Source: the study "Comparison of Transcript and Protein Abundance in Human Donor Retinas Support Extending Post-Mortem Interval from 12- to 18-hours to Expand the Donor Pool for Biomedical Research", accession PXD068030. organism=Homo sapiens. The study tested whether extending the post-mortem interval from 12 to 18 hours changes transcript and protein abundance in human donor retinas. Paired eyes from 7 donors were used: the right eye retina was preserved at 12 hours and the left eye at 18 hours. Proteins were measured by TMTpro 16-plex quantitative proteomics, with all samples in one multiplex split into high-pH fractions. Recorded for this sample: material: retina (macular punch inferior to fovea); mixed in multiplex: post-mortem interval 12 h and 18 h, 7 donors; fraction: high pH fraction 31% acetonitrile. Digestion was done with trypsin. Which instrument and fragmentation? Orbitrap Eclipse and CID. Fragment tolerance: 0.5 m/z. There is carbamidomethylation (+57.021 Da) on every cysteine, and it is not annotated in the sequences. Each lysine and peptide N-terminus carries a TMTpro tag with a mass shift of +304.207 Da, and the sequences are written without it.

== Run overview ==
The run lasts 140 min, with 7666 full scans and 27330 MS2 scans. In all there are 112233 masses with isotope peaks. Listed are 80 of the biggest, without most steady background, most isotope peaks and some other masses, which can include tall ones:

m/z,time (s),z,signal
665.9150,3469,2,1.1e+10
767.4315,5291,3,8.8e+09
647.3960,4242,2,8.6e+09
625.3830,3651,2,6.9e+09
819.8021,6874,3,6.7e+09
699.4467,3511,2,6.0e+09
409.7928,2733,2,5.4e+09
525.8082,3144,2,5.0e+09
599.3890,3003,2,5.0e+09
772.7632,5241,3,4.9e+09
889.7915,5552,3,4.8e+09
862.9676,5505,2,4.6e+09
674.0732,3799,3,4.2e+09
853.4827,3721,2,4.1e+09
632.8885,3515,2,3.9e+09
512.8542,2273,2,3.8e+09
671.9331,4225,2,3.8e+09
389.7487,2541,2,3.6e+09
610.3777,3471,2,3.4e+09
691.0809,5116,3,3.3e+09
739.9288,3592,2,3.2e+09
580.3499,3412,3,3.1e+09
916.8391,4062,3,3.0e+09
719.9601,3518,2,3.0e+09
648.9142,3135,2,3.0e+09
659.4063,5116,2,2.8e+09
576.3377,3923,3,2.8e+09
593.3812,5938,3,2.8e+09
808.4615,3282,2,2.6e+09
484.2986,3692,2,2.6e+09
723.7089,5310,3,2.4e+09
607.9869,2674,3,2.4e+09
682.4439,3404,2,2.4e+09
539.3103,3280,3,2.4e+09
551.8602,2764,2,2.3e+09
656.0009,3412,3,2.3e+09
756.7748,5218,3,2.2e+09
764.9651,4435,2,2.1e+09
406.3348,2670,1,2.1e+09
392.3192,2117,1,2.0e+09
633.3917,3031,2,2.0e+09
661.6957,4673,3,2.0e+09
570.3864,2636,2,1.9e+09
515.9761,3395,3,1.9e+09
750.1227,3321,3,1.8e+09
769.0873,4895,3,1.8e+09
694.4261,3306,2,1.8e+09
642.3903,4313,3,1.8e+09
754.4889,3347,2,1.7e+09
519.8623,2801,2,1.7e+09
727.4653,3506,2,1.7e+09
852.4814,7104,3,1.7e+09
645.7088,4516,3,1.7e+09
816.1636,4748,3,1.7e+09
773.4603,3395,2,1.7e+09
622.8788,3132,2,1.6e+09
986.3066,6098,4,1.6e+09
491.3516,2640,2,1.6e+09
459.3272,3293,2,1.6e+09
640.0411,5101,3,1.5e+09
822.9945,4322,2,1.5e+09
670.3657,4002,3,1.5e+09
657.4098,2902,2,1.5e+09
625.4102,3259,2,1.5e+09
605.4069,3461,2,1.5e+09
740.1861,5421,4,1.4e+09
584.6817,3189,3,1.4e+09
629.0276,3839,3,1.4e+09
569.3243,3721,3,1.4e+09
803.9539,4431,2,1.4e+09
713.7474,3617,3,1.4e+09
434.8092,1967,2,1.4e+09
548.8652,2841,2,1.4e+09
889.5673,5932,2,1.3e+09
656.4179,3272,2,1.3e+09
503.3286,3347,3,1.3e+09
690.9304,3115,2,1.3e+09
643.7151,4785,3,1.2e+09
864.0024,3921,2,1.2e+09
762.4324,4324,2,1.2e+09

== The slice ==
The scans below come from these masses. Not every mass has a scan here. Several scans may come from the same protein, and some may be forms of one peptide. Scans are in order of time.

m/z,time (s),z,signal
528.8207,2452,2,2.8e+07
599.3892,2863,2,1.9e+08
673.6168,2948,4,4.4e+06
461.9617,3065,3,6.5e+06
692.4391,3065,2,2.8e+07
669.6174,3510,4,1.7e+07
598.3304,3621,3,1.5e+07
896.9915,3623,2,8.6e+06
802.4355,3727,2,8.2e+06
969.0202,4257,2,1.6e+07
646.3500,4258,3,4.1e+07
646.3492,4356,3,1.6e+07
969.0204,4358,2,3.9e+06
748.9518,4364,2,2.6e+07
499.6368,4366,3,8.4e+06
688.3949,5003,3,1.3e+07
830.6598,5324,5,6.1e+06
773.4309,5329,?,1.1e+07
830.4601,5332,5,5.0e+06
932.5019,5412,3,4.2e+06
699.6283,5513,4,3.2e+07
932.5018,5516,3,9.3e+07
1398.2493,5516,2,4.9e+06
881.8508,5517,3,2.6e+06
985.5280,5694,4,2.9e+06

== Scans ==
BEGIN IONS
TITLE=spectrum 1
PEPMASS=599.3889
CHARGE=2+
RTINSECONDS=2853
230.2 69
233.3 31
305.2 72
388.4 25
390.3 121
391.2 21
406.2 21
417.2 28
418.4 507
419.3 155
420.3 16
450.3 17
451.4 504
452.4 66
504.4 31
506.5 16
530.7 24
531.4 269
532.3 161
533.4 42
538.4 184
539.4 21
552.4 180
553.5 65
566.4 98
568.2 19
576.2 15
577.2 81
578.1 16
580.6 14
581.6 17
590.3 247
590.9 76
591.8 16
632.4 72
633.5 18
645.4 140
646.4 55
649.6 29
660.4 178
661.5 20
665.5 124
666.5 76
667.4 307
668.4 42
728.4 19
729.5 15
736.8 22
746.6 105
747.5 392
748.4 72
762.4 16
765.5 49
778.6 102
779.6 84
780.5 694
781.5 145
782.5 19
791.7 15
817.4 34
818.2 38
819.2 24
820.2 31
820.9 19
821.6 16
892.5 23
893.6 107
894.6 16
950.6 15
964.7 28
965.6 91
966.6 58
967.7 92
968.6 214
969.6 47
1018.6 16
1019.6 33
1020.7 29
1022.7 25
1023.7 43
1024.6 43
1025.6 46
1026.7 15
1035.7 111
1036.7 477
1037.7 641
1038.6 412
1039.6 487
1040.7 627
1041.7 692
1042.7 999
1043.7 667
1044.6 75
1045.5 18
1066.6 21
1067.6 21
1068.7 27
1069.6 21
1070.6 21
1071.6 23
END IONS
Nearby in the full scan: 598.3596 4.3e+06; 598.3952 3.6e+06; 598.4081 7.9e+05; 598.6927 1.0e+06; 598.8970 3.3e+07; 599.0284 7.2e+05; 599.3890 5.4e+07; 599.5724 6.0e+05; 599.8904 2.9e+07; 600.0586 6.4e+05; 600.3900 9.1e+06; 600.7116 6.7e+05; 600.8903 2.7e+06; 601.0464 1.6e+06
Interpreted peaks: -
Call: unknown

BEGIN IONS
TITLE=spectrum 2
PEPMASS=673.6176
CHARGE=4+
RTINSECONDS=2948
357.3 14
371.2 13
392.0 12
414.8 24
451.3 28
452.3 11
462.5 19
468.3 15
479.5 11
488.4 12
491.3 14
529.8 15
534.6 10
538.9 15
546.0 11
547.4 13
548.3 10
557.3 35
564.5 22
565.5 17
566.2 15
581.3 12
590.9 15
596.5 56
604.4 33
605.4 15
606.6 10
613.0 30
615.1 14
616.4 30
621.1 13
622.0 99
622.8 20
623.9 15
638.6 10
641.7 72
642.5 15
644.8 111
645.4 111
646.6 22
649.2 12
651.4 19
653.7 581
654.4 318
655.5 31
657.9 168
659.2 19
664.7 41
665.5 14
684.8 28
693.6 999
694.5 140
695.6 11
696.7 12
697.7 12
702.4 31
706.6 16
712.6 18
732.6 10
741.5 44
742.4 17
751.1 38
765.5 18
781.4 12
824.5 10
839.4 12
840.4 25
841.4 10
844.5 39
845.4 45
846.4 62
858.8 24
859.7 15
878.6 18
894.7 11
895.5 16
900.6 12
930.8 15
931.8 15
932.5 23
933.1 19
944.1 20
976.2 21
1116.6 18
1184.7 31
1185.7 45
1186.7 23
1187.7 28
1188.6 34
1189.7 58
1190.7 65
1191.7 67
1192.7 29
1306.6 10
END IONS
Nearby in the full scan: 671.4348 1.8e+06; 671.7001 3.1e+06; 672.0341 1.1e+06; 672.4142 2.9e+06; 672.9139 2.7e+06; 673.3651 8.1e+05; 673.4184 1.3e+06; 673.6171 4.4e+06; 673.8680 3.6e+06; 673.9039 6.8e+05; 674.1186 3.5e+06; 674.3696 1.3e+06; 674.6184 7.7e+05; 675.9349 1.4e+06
Interpreted peaks: {"y5": 557.3, "y10^2+": 693.6, "y14^2+": 932.5, "y14^3+": 622.0, "y15^2+ +S": 976.2, "b2 +WL": 604.4, "b3 +H": 741.5, "b4^2+ +S": 414.8, "b8^2+": 653.7, "b9^2+ +P": 702.4, "y9^2+ or b8-H2O^2+": 644.8, "b2 isotope": 605.4, "b3 isotope": 742.4}
Call: WLHSM(+15.99)TDDPPTTKPLTAR, 99%

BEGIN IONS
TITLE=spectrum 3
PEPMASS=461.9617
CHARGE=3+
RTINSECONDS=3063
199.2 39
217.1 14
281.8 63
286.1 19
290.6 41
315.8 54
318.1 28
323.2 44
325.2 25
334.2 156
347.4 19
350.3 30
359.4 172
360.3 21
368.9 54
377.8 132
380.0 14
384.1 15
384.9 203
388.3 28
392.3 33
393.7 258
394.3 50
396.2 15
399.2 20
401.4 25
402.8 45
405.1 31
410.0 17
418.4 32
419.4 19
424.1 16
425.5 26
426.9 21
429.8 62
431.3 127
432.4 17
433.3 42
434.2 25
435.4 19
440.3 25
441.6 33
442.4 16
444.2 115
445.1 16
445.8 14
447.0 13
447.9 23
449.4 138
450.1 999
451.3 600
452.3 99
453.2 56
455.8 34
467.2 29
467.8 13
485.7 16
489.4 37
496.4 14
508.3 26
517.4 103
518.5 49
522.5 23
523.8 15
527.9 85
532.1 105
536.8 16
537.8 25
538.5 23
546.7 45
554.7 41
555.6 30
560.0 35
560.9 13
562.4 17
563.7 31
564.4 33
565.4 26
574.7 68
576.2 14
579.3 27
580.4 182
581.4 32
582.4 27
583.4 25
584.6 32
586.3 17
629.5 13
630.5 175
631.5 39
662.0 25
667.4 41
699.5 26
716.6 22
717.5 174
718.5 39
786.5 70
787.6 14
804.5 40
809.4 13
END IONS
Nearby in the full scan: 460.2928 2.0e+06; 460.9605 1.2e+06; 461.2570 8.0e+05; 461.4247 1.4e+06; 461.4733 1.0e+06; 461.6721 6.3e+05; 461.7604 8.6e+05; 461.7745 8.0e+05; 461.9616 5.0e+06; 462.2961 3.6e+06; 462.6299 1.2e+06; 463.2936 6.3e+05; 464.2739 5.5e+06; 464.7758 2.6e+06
Interpreted peaks: {"y1 +K": 451.3, "y2 +E": 580.4, "y3 +S": 667.4, "y3^2+": 334.2, "y4^2+ +S": 377.8, "b1 +L": 418.4, "b2 +V": 517.4, "b3 +L": 630.5, "b4 +S": 717.5, "b4^2+": 359.4, "b5 +S": 804.5, "b5-H2O^2+": 393.7, "a2": 489.4, "y1 isotope": 452.3, "y2 isotope": 581.4, "b3 isotope": 631.5, "b4 isotope": 718.5}
Call: LVLSSEK, 99%

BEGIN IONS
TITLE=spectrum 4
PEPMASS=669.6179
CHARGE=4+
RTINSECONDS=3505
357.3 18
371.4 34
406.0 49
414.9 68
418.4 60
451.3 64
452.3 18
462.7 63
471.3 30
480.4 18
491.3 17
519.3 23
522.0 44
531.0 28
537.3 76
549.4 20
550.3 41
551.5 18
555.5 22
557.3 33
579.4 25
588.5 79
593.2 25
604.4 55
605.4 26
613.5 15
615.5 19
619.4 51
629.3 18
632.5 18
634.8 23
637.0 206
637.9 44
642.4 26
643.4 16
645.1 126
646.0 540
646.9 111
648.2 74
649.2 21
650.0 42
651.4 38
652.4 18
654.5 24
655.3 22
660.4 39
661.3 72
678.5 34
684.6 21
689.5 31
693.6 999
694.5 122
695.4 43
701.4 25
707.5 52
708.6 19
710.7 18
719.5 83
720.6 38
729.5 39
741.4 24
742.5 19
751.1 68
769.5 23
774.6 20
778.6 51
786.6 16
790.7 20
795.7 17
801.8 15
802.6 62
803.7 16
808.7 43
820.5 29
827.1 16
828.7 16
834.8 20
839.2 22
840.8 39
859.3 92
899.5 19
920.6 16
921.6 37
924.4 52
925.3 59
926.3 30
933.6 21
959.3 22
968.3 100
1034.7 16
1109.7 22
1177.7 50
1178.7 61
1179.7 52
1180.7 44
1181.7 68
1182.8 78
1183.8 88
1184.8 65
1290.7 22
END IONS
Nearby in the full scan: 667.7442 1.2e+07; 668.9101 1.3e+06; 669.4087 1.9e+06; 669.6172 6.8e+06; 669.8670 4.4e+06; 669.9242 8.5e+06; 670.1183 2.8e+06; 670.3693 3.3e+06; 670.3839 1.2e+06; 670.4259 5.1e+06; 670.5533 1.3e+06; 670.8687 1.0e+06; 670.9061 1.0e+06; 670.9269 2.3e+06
Relative to scan 2, this peptide measures about 16.00 Da lighter. Shared peaks include that scan's b2, b3, y5 and y10^2+. Moved by the same mass, divided by the ion's charge: scan 2's y15^2+ to 968.3.
Interpreted peaks: {"y5": 557.3, "y9^2+": 645.1, "y10^2+ +P": 693.6, "y11^2+ +D": 751.1, "y13^2+ +TD": 859.3, "y15^2+ +SM": 968.3, "b2 +WL": 604.4, "b3 +H": 741.4, "b8": 1290.7, "b8^2+ or y15^3+": 646.0, "b2 isotope": 605.4}
Call: WLHSMTDDPPTTKPLTAR, 99%

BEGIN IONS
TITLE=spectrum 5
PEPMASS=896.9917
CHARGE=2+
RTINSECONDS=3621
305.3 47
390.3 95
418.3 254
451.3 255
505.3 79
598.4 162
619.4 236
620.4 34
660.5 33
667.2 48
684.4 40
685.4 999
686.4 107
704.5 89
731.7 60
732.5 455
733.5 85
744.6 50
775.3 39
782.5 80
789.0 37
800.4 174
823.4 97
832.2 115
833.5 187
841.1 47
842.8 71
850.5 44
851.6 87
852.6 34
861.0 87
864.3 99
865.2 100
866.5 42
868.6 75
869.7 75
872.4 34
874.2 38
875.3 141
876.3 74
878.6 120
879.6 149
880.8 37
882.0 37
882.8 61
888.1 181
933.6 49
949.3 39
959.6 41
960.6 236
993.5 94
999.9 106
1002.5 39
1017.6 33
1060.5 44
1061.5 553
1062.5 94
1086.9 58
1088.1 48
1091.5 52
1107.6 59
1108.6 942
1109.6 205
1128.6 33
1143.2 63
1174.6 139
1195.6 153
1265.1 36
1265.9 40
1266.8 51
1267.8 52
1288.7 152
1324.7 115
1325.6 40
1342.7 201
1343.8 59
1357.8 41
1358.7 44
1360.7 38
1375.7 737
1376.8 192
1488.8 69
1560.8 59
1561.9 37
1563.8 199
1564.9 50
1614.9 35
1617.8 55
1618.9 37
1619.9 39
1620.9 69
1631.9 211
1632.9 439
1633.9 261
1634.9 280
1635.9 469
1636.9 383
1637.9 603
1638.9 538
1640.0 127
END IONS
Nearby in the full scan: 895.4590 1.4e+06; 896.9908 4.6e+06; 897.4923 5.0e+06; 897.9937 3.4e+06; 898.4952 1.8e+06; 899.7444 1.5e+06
Interpreted peaks: {"y1 +K": 451.3, "y2 +F": 598.4, "y3 +S": 685.4, "y4 +D": 800.4, "y5 +C": 960.6, "y6 +T": 1061.5, "y7 +I": 1174.6, "y8 +N": 1288.7, "y9 +S": 1375.7, "b1 +I": 418.3, "b2 +S": 505.3, "b3 +N": 619.4, "b4 +I": 732.5, "b5 +T": 833.5, "b6 +C": 993.5, "b7 +D": 1108.6, "b8 +S": 1195.6, "b9 +F": 1342.7, "y4-H2O": 782.5, "y9-H2O": 1357.8, "y9-NH3": 1358.7, "b7-NH3": 1091.5, "b9-H2O": 1324.7, "a1": 390.3, "a4": 704.5, "p-H2O^2+": 888.1, "b3 isotope": 620.4, "y3 isotope": 686.4, "b4 isotope": 733.5, "y6 isotope": 1062.5, "b7 isotope": 1109.6, "b9 isotope": 1343.8, "y9 isotope": 1376.8}
Call: ISNITCDSFK, 99%

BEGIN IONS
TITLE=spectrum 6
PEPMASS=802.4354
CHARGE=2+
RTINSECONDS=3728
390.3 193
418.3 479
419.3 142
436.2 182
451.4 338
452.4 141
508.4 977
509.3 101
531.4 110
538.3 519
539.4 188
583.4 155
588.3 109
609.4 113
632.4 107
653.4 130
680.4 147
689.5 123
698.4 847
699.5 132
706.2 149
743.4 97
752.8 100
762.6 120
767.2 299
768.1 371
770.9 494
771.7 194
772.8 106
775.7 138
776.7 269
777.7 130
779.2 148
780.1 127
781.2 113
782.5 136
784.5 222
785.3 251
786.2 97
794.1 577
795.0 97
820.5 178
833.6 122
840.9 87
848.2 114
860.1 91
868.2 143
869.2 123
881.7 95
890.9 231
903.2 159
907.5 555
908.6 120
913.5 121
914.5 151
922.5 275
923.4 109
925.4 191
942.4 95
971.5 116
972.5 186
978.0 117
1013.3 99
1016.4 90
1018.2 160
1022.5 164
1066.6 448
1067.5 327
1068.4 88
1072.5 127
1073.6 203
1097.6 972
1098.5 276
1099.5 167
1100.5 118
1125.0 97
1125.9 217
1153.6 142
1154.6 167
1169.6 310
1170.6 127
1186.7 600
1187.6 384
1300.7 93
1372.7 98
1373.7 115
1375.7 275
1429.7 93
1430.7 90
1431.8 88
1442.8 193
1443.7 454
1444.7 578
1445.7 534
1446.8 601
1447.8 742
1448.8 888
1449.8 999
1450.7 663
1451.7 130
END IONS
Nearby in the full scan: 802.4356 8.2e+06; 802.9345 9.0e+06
Interpreted peaks: {"y1 +K": 451.4, "y2 +S": 538.3, "y3 +D": 653.4, "y4 +M": 784.5, "y5 +E": 913.5, "y7 +SW": 1186.7, "b1 +I": 418.3, "b4 +SWE": 820.5, "b6 +MD": 1066.6, "b7 +S": 1153.6, "a1": 390.3, "b1 isotope": 419.3, "y1 isotope": 452.4, "y2 isotope": 539.4, "b6 isotope": 1067.5, "y7 isotope": 1187.6}
Call: ISWEMDSK, 90%

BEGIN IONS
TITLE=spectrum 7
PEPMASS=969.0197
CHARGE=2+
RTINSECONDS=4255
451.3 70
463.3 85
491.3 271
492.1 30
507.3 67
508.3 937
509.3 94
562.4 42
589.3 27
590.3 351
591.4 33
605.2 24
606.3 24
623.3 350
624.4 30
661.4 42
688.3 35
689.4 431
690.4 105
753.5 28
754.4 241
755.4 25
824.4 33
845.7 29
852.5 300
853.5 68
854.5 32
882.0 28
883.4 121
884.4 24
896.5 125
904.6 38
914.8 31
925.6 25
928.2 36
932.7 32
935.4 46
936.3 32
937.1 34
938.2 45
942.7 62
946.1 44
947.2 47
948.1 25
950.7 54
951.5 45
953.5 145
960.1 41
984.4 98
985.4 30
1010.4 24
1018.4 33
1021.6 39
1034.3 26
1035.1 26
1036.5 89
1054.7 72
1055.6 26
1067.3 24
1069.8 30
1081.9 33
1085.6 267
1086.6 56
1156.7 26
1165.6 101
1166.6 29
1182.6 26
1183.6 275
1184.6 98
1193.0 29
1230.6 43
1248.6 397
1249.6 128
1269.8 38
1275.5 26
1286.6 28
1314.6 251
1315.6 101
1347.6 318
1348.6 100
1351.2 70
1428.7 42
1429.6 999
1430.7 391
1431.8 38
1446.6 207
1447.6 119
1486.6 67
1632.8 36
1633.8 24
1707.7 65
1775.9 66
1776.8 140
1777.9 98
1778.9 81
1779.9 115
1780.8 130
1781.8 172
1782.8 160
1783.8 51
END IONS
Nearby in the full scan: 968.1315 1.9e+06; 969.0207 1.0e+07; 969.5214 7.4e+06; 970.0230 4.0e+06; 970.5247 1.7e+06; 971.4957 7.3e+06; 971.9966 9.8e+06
Interpreted peaks: {"y1 +K": 451.3, "y2 +G": 508.3, "y3 +N(+0.98)": 623.3, "y4 +M": 754.4, "y5 +E": 883.4, "y6 +T": 984.4, "y7 +T": 1085.6, "y8 +Y": 1248.6, "y9 +V": 1347.6, "y10 +V": 1446.6, "b1 +W": 491.3, "b2 +V": 590.3, "b3 +V": 689.4, "b4 +Y": 852.5, "b5 +T": 953.5, "b7 +TE": 1183.6, "b8 +M": 1314.6, "b9 +N(+0.98)": 1429.6, "b10 +G": 1486.6, "y3-H2O": 605.2, "y3-NH3": 606.3, "y8-H2O": 1230.6, "y10-H2O": 1428.7, "b5-H2O": 935.4, "b6-H2O": 1036.5, "b7-H2O": 1165.6, "a1": 463.3, "a2": 562.4, "a3": 661.4, "a4": 824.4, "b1 isotope": 492.1, "y2 isotope": 509.3, "b2 isotope": 591.4, "y3 isotope": 624.4, "b3 isotope": 690.4, "y4 isotope": 755.4, "b4 isotope": 853.5, "y5 isotope": 884.4, "b5-H2O isotope": 936.3, "y6 isotope": 985.4, "y7 isotope": 1086.6, "b7-H2O isotope": 1166.6, "b7 isotope": 1184.6, "y8 isotope": 1249.6, "b8 isotope": 1315.6, "y9 isotope": 1348.6, "b9 isotope": 1430.7, "y10 isotope": 1447.6}
Call: WVVYTTEMN(+0.98)GK, 98%

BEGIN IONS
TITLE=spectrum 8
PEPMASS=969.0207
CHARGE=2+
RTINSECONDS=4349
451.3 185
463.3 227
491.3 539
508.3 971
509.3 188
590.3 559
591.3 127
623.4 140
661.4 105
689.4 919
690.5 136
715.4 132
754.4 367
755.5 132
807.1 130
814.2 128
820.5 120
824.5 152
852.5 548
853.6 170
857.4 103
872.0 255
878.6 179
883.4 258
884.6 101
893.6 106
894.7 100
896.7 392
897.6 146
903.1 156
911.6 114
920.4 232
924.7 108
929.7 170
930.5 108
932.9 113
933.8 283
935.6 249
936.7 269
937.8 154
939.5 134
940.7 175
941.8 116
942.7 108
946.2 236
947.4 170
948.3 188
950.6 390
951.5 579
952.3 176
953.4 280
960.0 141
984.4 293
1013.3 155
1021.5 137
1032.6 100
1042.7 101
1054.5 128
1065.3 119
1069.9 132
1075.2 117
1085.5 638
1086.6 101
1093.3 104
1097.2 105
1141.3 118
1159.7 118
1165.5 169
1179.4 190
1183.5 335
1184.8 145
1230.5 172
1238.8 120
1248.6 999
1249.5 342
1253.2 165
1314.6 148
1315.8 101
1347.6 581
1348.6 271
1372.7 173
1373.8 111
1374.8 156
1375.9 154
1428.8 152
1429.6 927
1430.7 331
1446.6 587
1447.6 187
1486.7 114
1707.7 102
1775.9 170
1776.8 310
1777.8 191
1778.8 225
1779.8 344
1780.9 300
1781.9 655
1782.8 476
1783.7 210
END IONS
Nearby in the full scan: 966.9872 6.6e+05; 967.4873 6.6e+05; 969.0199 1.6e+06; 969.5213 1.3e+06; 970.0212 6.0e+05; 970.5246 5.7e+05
The same precursor as scan 7, but 2 min later. Shared peaks include that scan's y3, y4, y5, y6, y7, y8, y9 and y10.
Interpreted peaks: {"y1 +K": 451.3, "y2 +G": 508.3, "y3 +N(+0.98)": 623.4, "y4 +M": 754.4, "y5 +E": 883.4, "y6 +T": 984.4, "y7 +T": 1085.5, "y8 +Y": 1248.6, "y9 +V": 1347.6, "y10 +V": 1446.6, "b1 +W": 491.3, "b2 +V": 590.3, "b3 +V": 689.4, "b4 +Y": 852.5, "b5 +T": 953.4, "b6 +T": 1054.5, "b7 +E": 1183.5, "b8 +M": 1314.6, "b9 +N(+0.98)": 1429.6, "b10 +G": 1486.7, "b5-H2O": 935.6, "b7-H2O": 1165.5, "a1": 463.3, "a3": 661.4, "a4": 824.5, "p-H2O^2+": 960.0, "y2 isotope": 509.3, "b2 isotope": 591.3, "b3 isotope": 690.5, "y4 isotope": 755.5, "b4 isotope": 853.6, "y5 isotope": 884.6, "y7 isotope": 1086.6, "y8 isotope": 1249.5, "b8 isotope": 1315.8, "y9 isotope": 1348.6, "b9 isotope": 1430.7, "y10 isotope": 1447.6}
Call: WVVYTTEMN(+0.98)GK, 99%

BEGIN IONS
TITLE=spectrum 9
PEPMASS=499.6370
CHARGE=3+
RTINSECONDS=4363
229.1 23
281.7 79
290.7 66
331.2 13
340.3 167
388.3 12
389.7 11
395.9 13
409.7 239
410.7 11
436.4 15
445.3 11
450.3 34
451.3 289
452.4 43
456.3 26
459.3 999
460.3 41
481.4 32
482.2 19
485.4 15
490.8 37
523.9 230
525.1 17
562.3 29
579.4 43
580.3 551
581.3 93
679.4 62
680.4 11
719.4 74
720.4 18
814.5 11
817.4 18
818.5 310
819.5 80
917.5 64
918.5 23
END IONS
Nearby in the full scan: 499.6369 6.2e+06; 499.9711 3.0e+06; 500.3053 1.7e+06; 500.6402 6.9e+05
Interpreted peaks: {"y1 +K": 451.3, "y2 +E": 580.3, "y2^2+": 290.7, "y3 +V": 679.4, "y3^2+": 340.3, "b3 +IWD": 719.4, "b4 +V": 818.5, "b4^2+": 409.7, "b5 +V": 917.5, "b5^2+": 459.3, "b6^2+ +E": 523.9, "y2-H2O": 562.3, "b5-H2O^2+": 450.3, "y1 isotope": 452.4, "y2 isotope": 581.3, "y3 isotope": 680.4, "b3 isotope": 720.4, "b4 isotope": 819.5, "b5 isotope": 918.5}
Call: IWDVVEK, 98%

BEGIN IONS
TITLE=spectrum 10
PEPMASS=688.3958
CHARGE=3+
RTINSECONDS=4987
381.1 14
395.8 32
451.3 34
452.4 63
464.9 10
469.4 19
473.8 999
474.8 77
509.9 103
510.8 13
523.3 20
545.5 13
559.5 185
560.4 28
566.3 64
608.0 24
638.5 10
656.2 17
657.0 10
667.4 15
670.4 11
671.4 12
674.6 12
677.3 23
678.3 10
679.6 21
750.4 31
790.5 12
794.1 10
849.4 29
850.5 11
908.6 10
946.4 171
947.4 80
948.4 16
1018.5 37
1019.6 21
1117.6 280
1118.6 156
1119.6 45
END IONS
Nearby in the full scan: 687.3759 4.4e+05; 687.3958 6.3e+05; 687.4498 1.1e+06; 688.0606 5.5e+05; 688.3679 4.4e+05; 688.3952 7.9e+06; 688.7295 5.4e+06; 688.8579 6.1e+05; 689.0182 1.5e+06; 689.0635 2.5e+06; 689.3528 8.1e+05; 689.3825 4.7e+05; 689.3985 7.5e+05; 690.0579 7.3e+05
Interpreted peaks: {"y1 +K": 451.3, "y2 +D": 566.3, "y5 +PGE": 849.4, "y6 +P": 946.4, "y6^2+": 473.8, "y7^2+ +V": 523.3, "b6": 1018.5, "b6^2+": 509.9, "b7 +V": 1117.6, "b7^2+": 559.5, "b8^2+ +P": 608.0, "y5 isotope": 850.5, "y6 isotope": 947.4, "b6 isotope": 1019.6, "b7 isotope": 1118.6}
Call: IMQLLDVPPGEDK, 99%

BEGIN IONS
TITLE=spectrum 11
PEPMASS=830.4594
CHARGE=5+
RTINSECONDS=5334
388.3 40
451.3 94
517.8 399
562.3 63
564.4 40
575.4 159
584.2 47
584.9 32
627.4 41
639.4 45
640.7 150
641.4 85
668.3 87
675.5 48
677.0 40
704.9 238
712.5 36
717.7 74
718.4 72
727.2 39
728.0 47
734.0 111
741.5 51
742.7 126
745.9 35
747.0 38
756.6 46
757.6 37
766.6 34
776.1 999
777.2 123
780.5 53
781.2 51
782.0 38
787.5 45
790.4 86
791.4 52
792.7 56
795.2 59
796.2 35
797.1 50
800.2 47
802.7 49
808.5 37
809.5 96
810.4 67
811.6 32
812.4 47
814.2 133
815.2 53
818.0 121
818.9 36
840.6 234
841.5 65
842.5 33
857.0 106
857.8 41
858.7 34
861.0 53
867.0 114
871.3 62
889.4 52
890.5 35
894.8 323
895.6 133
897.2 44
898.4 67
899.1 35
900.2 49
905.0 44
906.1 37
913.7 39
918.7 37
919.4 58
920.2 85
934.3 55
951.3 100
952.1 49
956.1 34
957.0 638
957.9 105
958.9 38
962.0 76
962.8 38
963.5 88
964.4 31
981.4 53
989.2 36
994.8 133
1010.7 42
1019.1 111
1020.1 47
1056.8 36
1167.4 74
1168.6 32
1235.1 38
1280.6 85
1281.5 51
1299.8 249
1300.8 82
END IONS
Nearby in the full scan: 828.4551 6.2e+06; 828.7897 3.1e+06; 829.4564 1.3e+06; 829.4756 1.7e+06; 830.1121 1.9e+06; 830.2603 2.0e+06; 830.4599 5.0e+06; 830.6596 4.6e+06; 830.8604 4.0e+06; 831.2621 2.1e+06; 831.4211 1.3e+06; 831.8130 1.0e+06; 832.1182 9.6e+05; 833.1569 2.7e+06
Interpreted peaks: {"y1 +K": 451.3, "y3 +ST": 639.4, "y5 +GI": 809.5, "y9^2+": 776.1, "y12^3+ +LKE": 742.7, "y15^3+ +VED": 857.0, "y16^3+ +N": 894.8, "y17^3+ +W": 957.0, "y18^3+ +L": 994.8, "b3 +SEF": 668.3, "b6 +PES": 981.4, "b7 +W": 1167.4, "b8 +L": 1280.6, "b9^2+ +W": 734.0, "b14^2+": 1019.1, "b16^2+ +KE": 1299.8, "b6-H2O": 963.5, "y10^2+ or b11^2+": 840.6, "b6-H2O isotope": 964.4, "b7 isotope": 1168.6, "b8 isotope": 1281.5}
Call: SEFPESWLWNVEDLKEPPKN(+0.98)GISTK, 95%

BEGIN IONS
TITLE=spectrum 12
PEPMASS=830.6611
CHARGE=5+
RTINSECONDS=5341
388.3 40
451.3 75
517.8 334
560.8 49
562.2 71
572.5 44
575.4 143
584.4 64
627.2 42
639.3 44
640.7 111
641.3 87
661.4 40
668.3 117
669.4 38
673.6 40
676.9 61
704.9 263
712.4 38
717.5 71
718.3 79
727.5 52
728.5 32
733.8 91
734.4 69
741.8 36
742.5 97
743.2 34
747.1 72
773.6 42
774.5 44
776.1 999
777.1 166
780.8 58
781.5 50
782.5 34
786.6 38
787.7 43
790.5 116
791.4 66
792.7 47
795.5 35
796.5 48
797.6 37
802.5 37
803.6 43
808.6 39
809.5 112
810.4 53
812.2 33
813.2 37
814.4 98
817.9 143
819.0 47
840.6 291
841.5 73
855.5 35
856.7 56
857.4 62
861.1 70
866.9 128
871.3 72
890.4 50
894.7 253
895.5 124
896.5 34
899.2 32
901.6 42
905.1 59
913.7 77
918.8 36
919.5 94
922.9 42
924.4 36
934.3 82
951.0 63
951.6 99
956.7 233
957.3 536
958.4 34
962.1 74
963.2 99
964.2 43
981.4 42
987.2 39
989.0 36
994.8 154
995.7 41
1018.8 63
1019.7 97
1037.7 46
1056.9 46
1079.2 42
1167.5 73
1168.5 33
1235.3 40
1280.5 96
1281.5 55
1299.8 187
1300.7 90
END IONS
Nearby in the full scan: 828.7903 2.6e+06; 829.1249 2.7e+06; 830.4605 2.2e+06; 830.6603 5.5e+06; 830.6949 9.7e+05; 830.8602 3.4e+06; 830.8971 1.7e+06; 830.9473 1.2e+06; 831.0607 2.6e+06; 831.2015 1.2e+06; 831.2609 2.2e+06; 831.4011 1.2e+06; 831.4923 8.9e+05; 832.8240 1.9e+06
Interpreted peaks: {"y1 +K": 451.3, "y3 +ST": 639.3, "y5 +GI": 809.5, "y9^2+": 776.1, "y12^3+ +LKE": 742.5, "y17^3+": 957.3, "y18^3+ +L": 994.8, "b3 +SEF": 668.3, "b6 +PES": 981.4, "b7 +W": 1167.5, "b8 +L": 1280.5, "b16^2+": 1299.8, "y10^2+ or b11^2+": 840.6, "b3 isotope": 669.4, "y5 isotope": 810.4, "b7 isotope": 1168.5, "b8 isotope": 1281.5}
Call: SEFPESWLWNVEDLKEPPKN(+0.98)GISTK picked at isotope +1, 90%

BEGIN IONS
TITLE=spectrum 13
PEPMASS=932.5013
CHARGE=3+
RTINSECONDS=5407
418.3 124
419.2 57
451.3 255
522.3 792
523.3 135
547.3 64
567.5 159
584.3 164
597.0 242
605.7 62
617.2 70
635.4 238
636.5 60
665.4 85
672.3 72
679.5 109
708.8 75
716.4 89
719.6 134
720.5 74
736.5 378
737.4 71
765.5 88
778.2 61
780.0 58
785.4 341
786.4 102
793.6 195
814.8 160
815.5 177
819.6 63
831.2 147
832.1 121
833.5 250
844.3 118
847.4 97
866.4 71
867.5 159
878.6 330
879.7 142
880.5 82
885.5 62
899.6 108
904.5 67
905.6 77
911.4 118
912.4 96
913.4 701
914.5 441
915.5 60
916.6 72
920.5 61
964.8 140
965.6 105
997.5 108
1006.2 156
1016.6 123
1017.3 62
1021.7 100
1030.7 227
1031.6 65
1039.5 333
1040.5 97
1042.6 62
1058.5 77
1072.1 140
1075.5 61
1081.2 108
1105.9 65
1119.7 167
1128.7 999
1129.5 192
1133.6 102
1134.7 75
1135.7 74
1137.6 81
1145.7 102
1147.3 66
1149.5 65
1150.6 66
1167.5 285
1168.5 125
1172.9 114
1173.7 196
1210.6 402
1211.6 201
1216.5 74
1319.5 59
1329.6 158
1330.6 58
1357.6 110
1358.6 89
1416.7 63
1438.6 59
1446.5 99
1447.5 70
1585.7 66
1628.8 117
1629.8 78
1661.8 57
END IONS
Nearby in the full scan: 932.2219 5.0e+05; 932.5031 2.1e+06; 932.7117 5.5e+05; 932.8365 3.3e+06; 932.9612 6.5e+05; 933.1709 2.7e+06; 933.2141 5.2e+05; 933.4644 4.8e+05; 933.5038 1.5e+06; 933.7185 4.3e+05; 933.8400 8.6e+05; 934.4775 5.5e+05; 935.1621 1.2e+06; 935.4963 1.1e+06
Interpreted peaks: {"y1 +K": 451.3, "y2 +A": 522.3, "y3 +I": 635.4, "y4 +T": 736.5, "y5 +M": 867.5, "y7 +DG": 1039.5, "y8 +Q": 1167.5, "y8^2+": 584.3, "y11 +GDV": 1438.6, "y12 +F": 1585.7, "y12^2+": 793.6, "y16^2+": 1006.2, "b3 +GYF": 672.3, "b4 +I": 785.4, "b5 +Q": 913.4, "b8 +PTV": 1210.6, "b9 +F": 1357.6, "b9^2+": 679.5, "b11^2+ +GD": 765.5, "b12 +V": 1628.8, "b12^2+": 814.8, "b13^2+ +Q": 878.6, "b15^2+ +DG": 964.8, "b16^2+ +M": 1030.7, "b17^2+ +T": 1081.2, "b18^2+ +I": 1137.6, "b19^2+ +A": 1172.9, "y8-H2O": 1149.5, "y8-NH3": 1150.6, "b16-H2O^2+": 1021.7, "b17-H2O^2+": 1072.1, "b18-H2O^2+": 1128.7, "y2 isotope": 523.3, "y3 isotope": 636.5, "y4 isotope": 737.4, "b4 isotope": 786.4, "b5 isotope": 914.5, "y7 isotope": 1040.5, "y8 isotope": 1168.5, "b8 isotope": 1211.6, "b9 isotope": 1358.6, "b12 isotope": 1629.8}
Call: GYFIQPTVFGDVQDGMTIAK, 99%

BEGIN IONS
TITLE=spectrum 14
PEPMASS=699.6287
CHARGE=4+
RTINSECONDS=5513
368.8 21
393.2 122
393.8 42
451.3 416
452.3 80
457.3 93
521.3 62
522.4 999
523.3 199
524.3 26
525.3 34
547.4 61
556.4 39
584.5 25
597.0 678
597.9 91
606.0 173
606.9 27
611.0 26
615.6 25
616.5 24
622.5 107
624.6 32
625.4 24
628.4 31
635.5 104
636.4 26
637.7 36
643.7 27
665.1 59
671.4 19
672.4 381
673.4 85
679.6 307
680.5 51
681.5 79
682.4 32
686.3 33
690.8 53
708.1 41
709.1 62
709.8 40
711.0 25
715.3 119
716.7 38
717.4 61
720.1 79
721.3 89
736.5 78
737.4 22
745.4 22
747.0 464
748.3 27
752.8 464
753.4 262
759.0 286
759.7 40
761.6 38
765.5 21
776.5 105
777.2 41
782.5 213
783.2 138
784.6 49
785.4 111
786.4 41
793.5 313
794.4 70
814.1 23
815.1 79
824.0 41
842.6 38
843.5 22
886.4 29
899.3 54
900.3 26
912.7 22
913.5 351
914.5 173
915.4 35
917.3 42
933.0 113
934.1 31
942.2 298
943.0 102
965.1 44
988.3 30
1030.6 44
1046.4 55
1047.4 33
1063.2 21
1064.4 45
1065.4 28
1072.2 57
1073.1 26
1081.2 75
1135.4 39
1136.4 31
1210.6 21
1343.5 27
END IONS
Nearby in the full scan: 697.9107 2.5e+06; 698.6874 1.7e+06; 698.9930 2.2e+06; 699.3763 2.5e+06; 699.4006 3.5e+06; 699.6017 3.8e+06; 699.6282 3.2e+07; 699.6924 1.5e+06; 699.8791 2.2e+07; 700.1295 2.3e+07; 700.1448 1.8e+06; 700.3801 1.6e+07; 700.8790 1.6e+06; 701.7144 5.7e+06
The same neutral mass as scan 13, at another charge, but 2 min later. Shared peaks include that scan's b5, b8, b9^2+, y1, y2, y3, y4 and y12^2+.
Interpreted peaks: {"y1 +K": 451.3, "y2 +A": 522.4, "y3 +I": 635.5, "y4 +T": 736.5, "y12^2+": 793.5, "y15^2+ +PTV": 942.2, "b2 +GY": 525.3, "b3 +F": 672.4, "b4 +I": 785.4, "b4^2+": 393.2, "b5 +Q": 913.5, "b5^2+": 457.3, "b8 +PTV": 1210.6, "b8^2+": 606.0, "b9^2+ +F": 679.6, "y15-H2O^2+": 933.0, "y1 isotope": 452.3, "y2 isotope": 523.3, "y3 isotope": 636.4, "b3 isotope": 673.4, "y4 isotope": 737.4, "b4 isotope": 786.4, "b5 isotope": 914.5}
Call: GYFIQPTVFGDVQDGMTIAK, 99%

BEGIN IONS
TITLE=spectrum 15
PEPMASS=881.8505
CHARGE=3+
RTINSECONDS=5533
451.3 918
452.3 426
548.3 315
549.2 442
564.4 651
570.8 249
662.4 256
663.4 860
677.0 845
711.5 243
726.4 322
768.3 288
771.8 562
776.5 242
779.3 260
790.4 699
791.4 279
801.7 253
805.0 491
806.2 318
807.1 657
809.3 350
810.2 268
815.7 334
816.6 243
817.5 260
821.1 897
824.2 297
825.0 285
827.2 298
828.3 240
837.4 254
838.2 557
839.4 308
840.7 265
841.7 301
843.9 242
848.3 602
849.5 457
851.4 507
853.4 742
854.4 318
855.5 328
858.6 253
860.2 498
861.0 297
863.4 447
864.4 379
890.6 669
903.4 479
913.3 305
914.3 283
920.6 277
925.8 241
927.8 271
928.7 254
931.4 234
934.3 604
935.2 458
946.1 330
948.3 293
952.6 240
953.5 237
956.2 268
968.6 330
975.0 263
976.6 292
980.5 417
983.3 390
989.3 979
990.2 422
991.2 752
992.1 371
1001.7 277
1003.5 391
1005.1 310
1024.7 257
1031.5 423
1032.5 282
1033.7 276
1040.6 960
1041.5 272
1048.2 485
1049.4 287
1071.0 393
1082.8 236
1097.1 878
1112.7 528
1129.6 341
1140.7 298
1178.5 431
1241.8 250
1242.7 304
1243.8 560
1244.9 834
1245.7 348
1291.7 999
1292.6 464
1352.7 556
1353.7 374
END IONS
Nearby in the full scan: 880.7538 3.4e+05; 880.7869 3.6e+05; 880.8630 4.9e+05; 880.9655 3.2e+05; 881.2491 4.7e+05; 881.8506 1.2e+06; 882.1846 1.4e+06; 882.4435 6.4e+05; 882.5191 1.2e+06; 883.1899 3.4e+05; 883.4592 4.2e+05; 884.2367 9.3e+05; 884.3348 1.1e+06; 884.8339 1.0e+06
Interpreted peaks: {"y1 +K": 451.3, "y2 +L": 564.4, "y3 +V": 663.4, "y4 +I": 776.5, "y5 +N": 890.6, "y7 +HI": 1140.7, "y7^2+": 570.8, "y9 +PD": 1352.7, "y9^2+": 677.0, "y11^2+ +FL": 807.1, "y13^2+ +IQ": 927.8, "y15^2+ +IQ": 1048.2, "b2 +ED": 549.2, "b3 +I": 662.4, "b4 +Q": 790.4, "b5 +I": 903.4, "b6 +Q": 1031.5, "b7 +F": 1178.5, "b8 +L": 1291.7, "b11^2+ +PDH": 821.1, "b14^2+ +INI": 991.2, "b15^2+ +V": 1040.6, "b16^2+ +L": 1097.1, "b4 isotope": 791.4, "b6 isotope": 1032.5, "b8 isotope": 1292.6, "y9 isotope": 1353.7}
Call: EDIQIQFLPDHINIVLK, 99%

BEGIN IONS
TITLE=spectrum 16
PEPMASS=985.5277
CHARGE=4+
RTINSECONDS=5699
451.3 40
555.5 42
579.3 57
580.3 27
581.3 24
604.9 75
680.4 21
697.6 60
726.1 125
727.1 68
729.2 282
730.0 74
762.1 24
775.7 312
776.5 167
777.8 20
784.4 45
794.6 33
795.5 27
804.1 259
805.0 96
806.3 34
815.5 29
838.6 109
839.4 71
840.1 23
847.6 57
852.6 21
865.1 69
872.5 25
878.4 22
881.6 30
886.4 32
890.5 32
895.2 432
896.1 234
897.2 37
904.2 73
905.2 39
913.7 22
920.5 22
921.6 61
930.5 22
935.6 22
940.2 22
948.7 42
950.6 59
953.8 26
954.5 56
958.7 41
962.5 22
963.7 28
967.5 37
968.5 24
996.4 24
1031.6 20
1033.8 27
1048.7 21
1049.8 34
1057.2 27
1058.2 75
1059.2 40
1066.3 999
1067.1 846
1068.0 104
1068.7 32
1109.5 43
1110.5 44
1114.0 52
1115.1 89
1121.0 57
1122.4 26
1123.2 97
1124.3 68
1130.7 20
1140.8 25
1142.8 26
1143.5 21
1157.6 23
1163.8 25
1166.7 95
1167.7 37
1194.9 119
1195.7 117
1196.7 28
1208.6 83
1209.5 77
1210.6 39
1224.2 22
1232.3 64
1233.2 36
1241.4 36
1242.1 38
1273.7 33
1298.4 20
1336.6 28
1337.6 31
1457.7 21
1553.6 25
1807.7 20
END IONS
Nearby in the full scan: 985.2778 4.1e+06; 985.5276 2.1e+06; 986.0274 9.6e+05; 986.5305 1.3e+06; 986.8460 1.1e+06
Interpreted peaks: {"y1 +K": 451.3, "y2 +Q": 579.3, "y5 +ENI": 935.6, "y10^2+": 729.2, "y13^2+ +NSM": 895.2, "y17^2+": 1066.3, "y20^2+ +GSL": 1194.9, "b6": 996.4, "b7 +L": 1109.5, "b8 +V": 1208.6, "b11^2+ +QGG": 726.1, "b12^2+ +V": 775.7, "b13^2+ +G": 804.1, "y2 isotope": 580.3, "b8 isotope": 1209.5}
Call: DYVNSLLVQGGVGSLPGTSNSMPPLDVENIQK picked at isotope +2, 80% / DYVNSLLVQGGVGSLPGTSN(+0.98)SMPPLDVENIQK picked at isotope +1, 5%
The 1 Da shift has two readings: isotope or deamidation.

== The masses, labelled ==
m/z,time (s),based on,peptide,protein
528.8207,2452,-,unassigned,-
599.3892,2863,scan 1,unassigned,-
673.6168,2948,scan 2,WLHSM(+15.99)TDDPPTTKPLTAR,NDUFA12
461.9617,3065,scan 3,LVLSSEK,C3 (or a close relative)
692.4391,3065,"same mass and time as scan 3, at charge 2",LVLSSEK,C3 (or a close relative)
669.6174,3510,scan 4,WLHSMTDDPPTTKPLTAR,NDUFA12
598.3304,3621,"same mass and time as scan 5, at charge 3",ISNITCDSFK,PHYHIPL
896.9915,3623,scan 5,ISNITCDSFK,PHYHIPL
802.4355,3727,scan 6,ISWEMDSK,PHYHIPL
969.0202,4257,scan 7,WVVYTTEMN(+0.98)GK,NDUFA12
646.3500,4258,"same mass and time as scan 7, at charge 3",WVVYTTEMN(+0.98)GK,NDUFA12
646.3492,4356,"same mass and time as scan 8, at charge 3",WVVYTTEMN(+0.98)GK,NDUFA12
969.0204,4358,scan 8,WVVYTTEMN(+0.98)GK,NDUFA12
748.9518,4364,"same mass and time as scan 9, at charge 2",IWDVVEK,C3
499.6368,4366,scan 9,IWDVVEK,C3
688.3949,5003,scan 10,IMQLLDVPPGEDK,FARSB
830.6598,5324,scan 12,SEFPESWLWNVEDLKEPPKN(+0.98)GISTK picked at isotope +1,C3
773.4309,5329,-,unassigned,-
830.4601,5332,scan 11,SEFPESWLWNVEDLKEPPKN(+0.98)GISTK,C3
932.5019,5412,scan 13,GYFIQPTVFGDVQDGMTIAK,ALDH2
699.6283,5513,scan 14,GYFIQPTVFGDVQDGMTIAK,ALDH2
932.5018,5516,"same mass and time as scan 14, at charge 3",GYFIQPTVFGDVQDGMTIAK,ALDH2
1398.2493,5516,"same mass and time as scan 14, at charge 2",GYFIQPTVFGDVQDGMTIAK,ALDH2
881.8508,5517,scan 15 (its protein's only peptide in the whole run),EDIQIQFLPDHINIVLK,NUDCD1 (rests on one peptide)
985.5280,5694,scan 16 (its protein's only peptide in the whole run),DYVNSLLVQGGVGSLPGTSNSMPPLDVENIQK picked at isotope +2 (uncertain),TMPO (rests on one peptide)

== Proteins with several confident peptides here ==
- Scans 2, 4, 7 and 8: 2 peptides of NADH dehydrogenase [ubiquinone] 1 alpha subcomplex subunit 12 (NDUFA12, Q9UI09). These scans cover residues 61-71 and 89-106 of its 145 residues.
- Scans 3, 9, 11 and 12: 3 peptides of Complement C3 (C3, P01024). These scans cover residues 67-73, 616-622 and 765-789 of its 1663 residues. 1 of the peptides could also come from a close relative.
- Scans 5 and 6: 2 peptides of Phytanoyl-CoA hydroxylase-interacting protein-like (PHYHIPL, Q96FC7). These scans cover residues 58-75 of its 376 residues.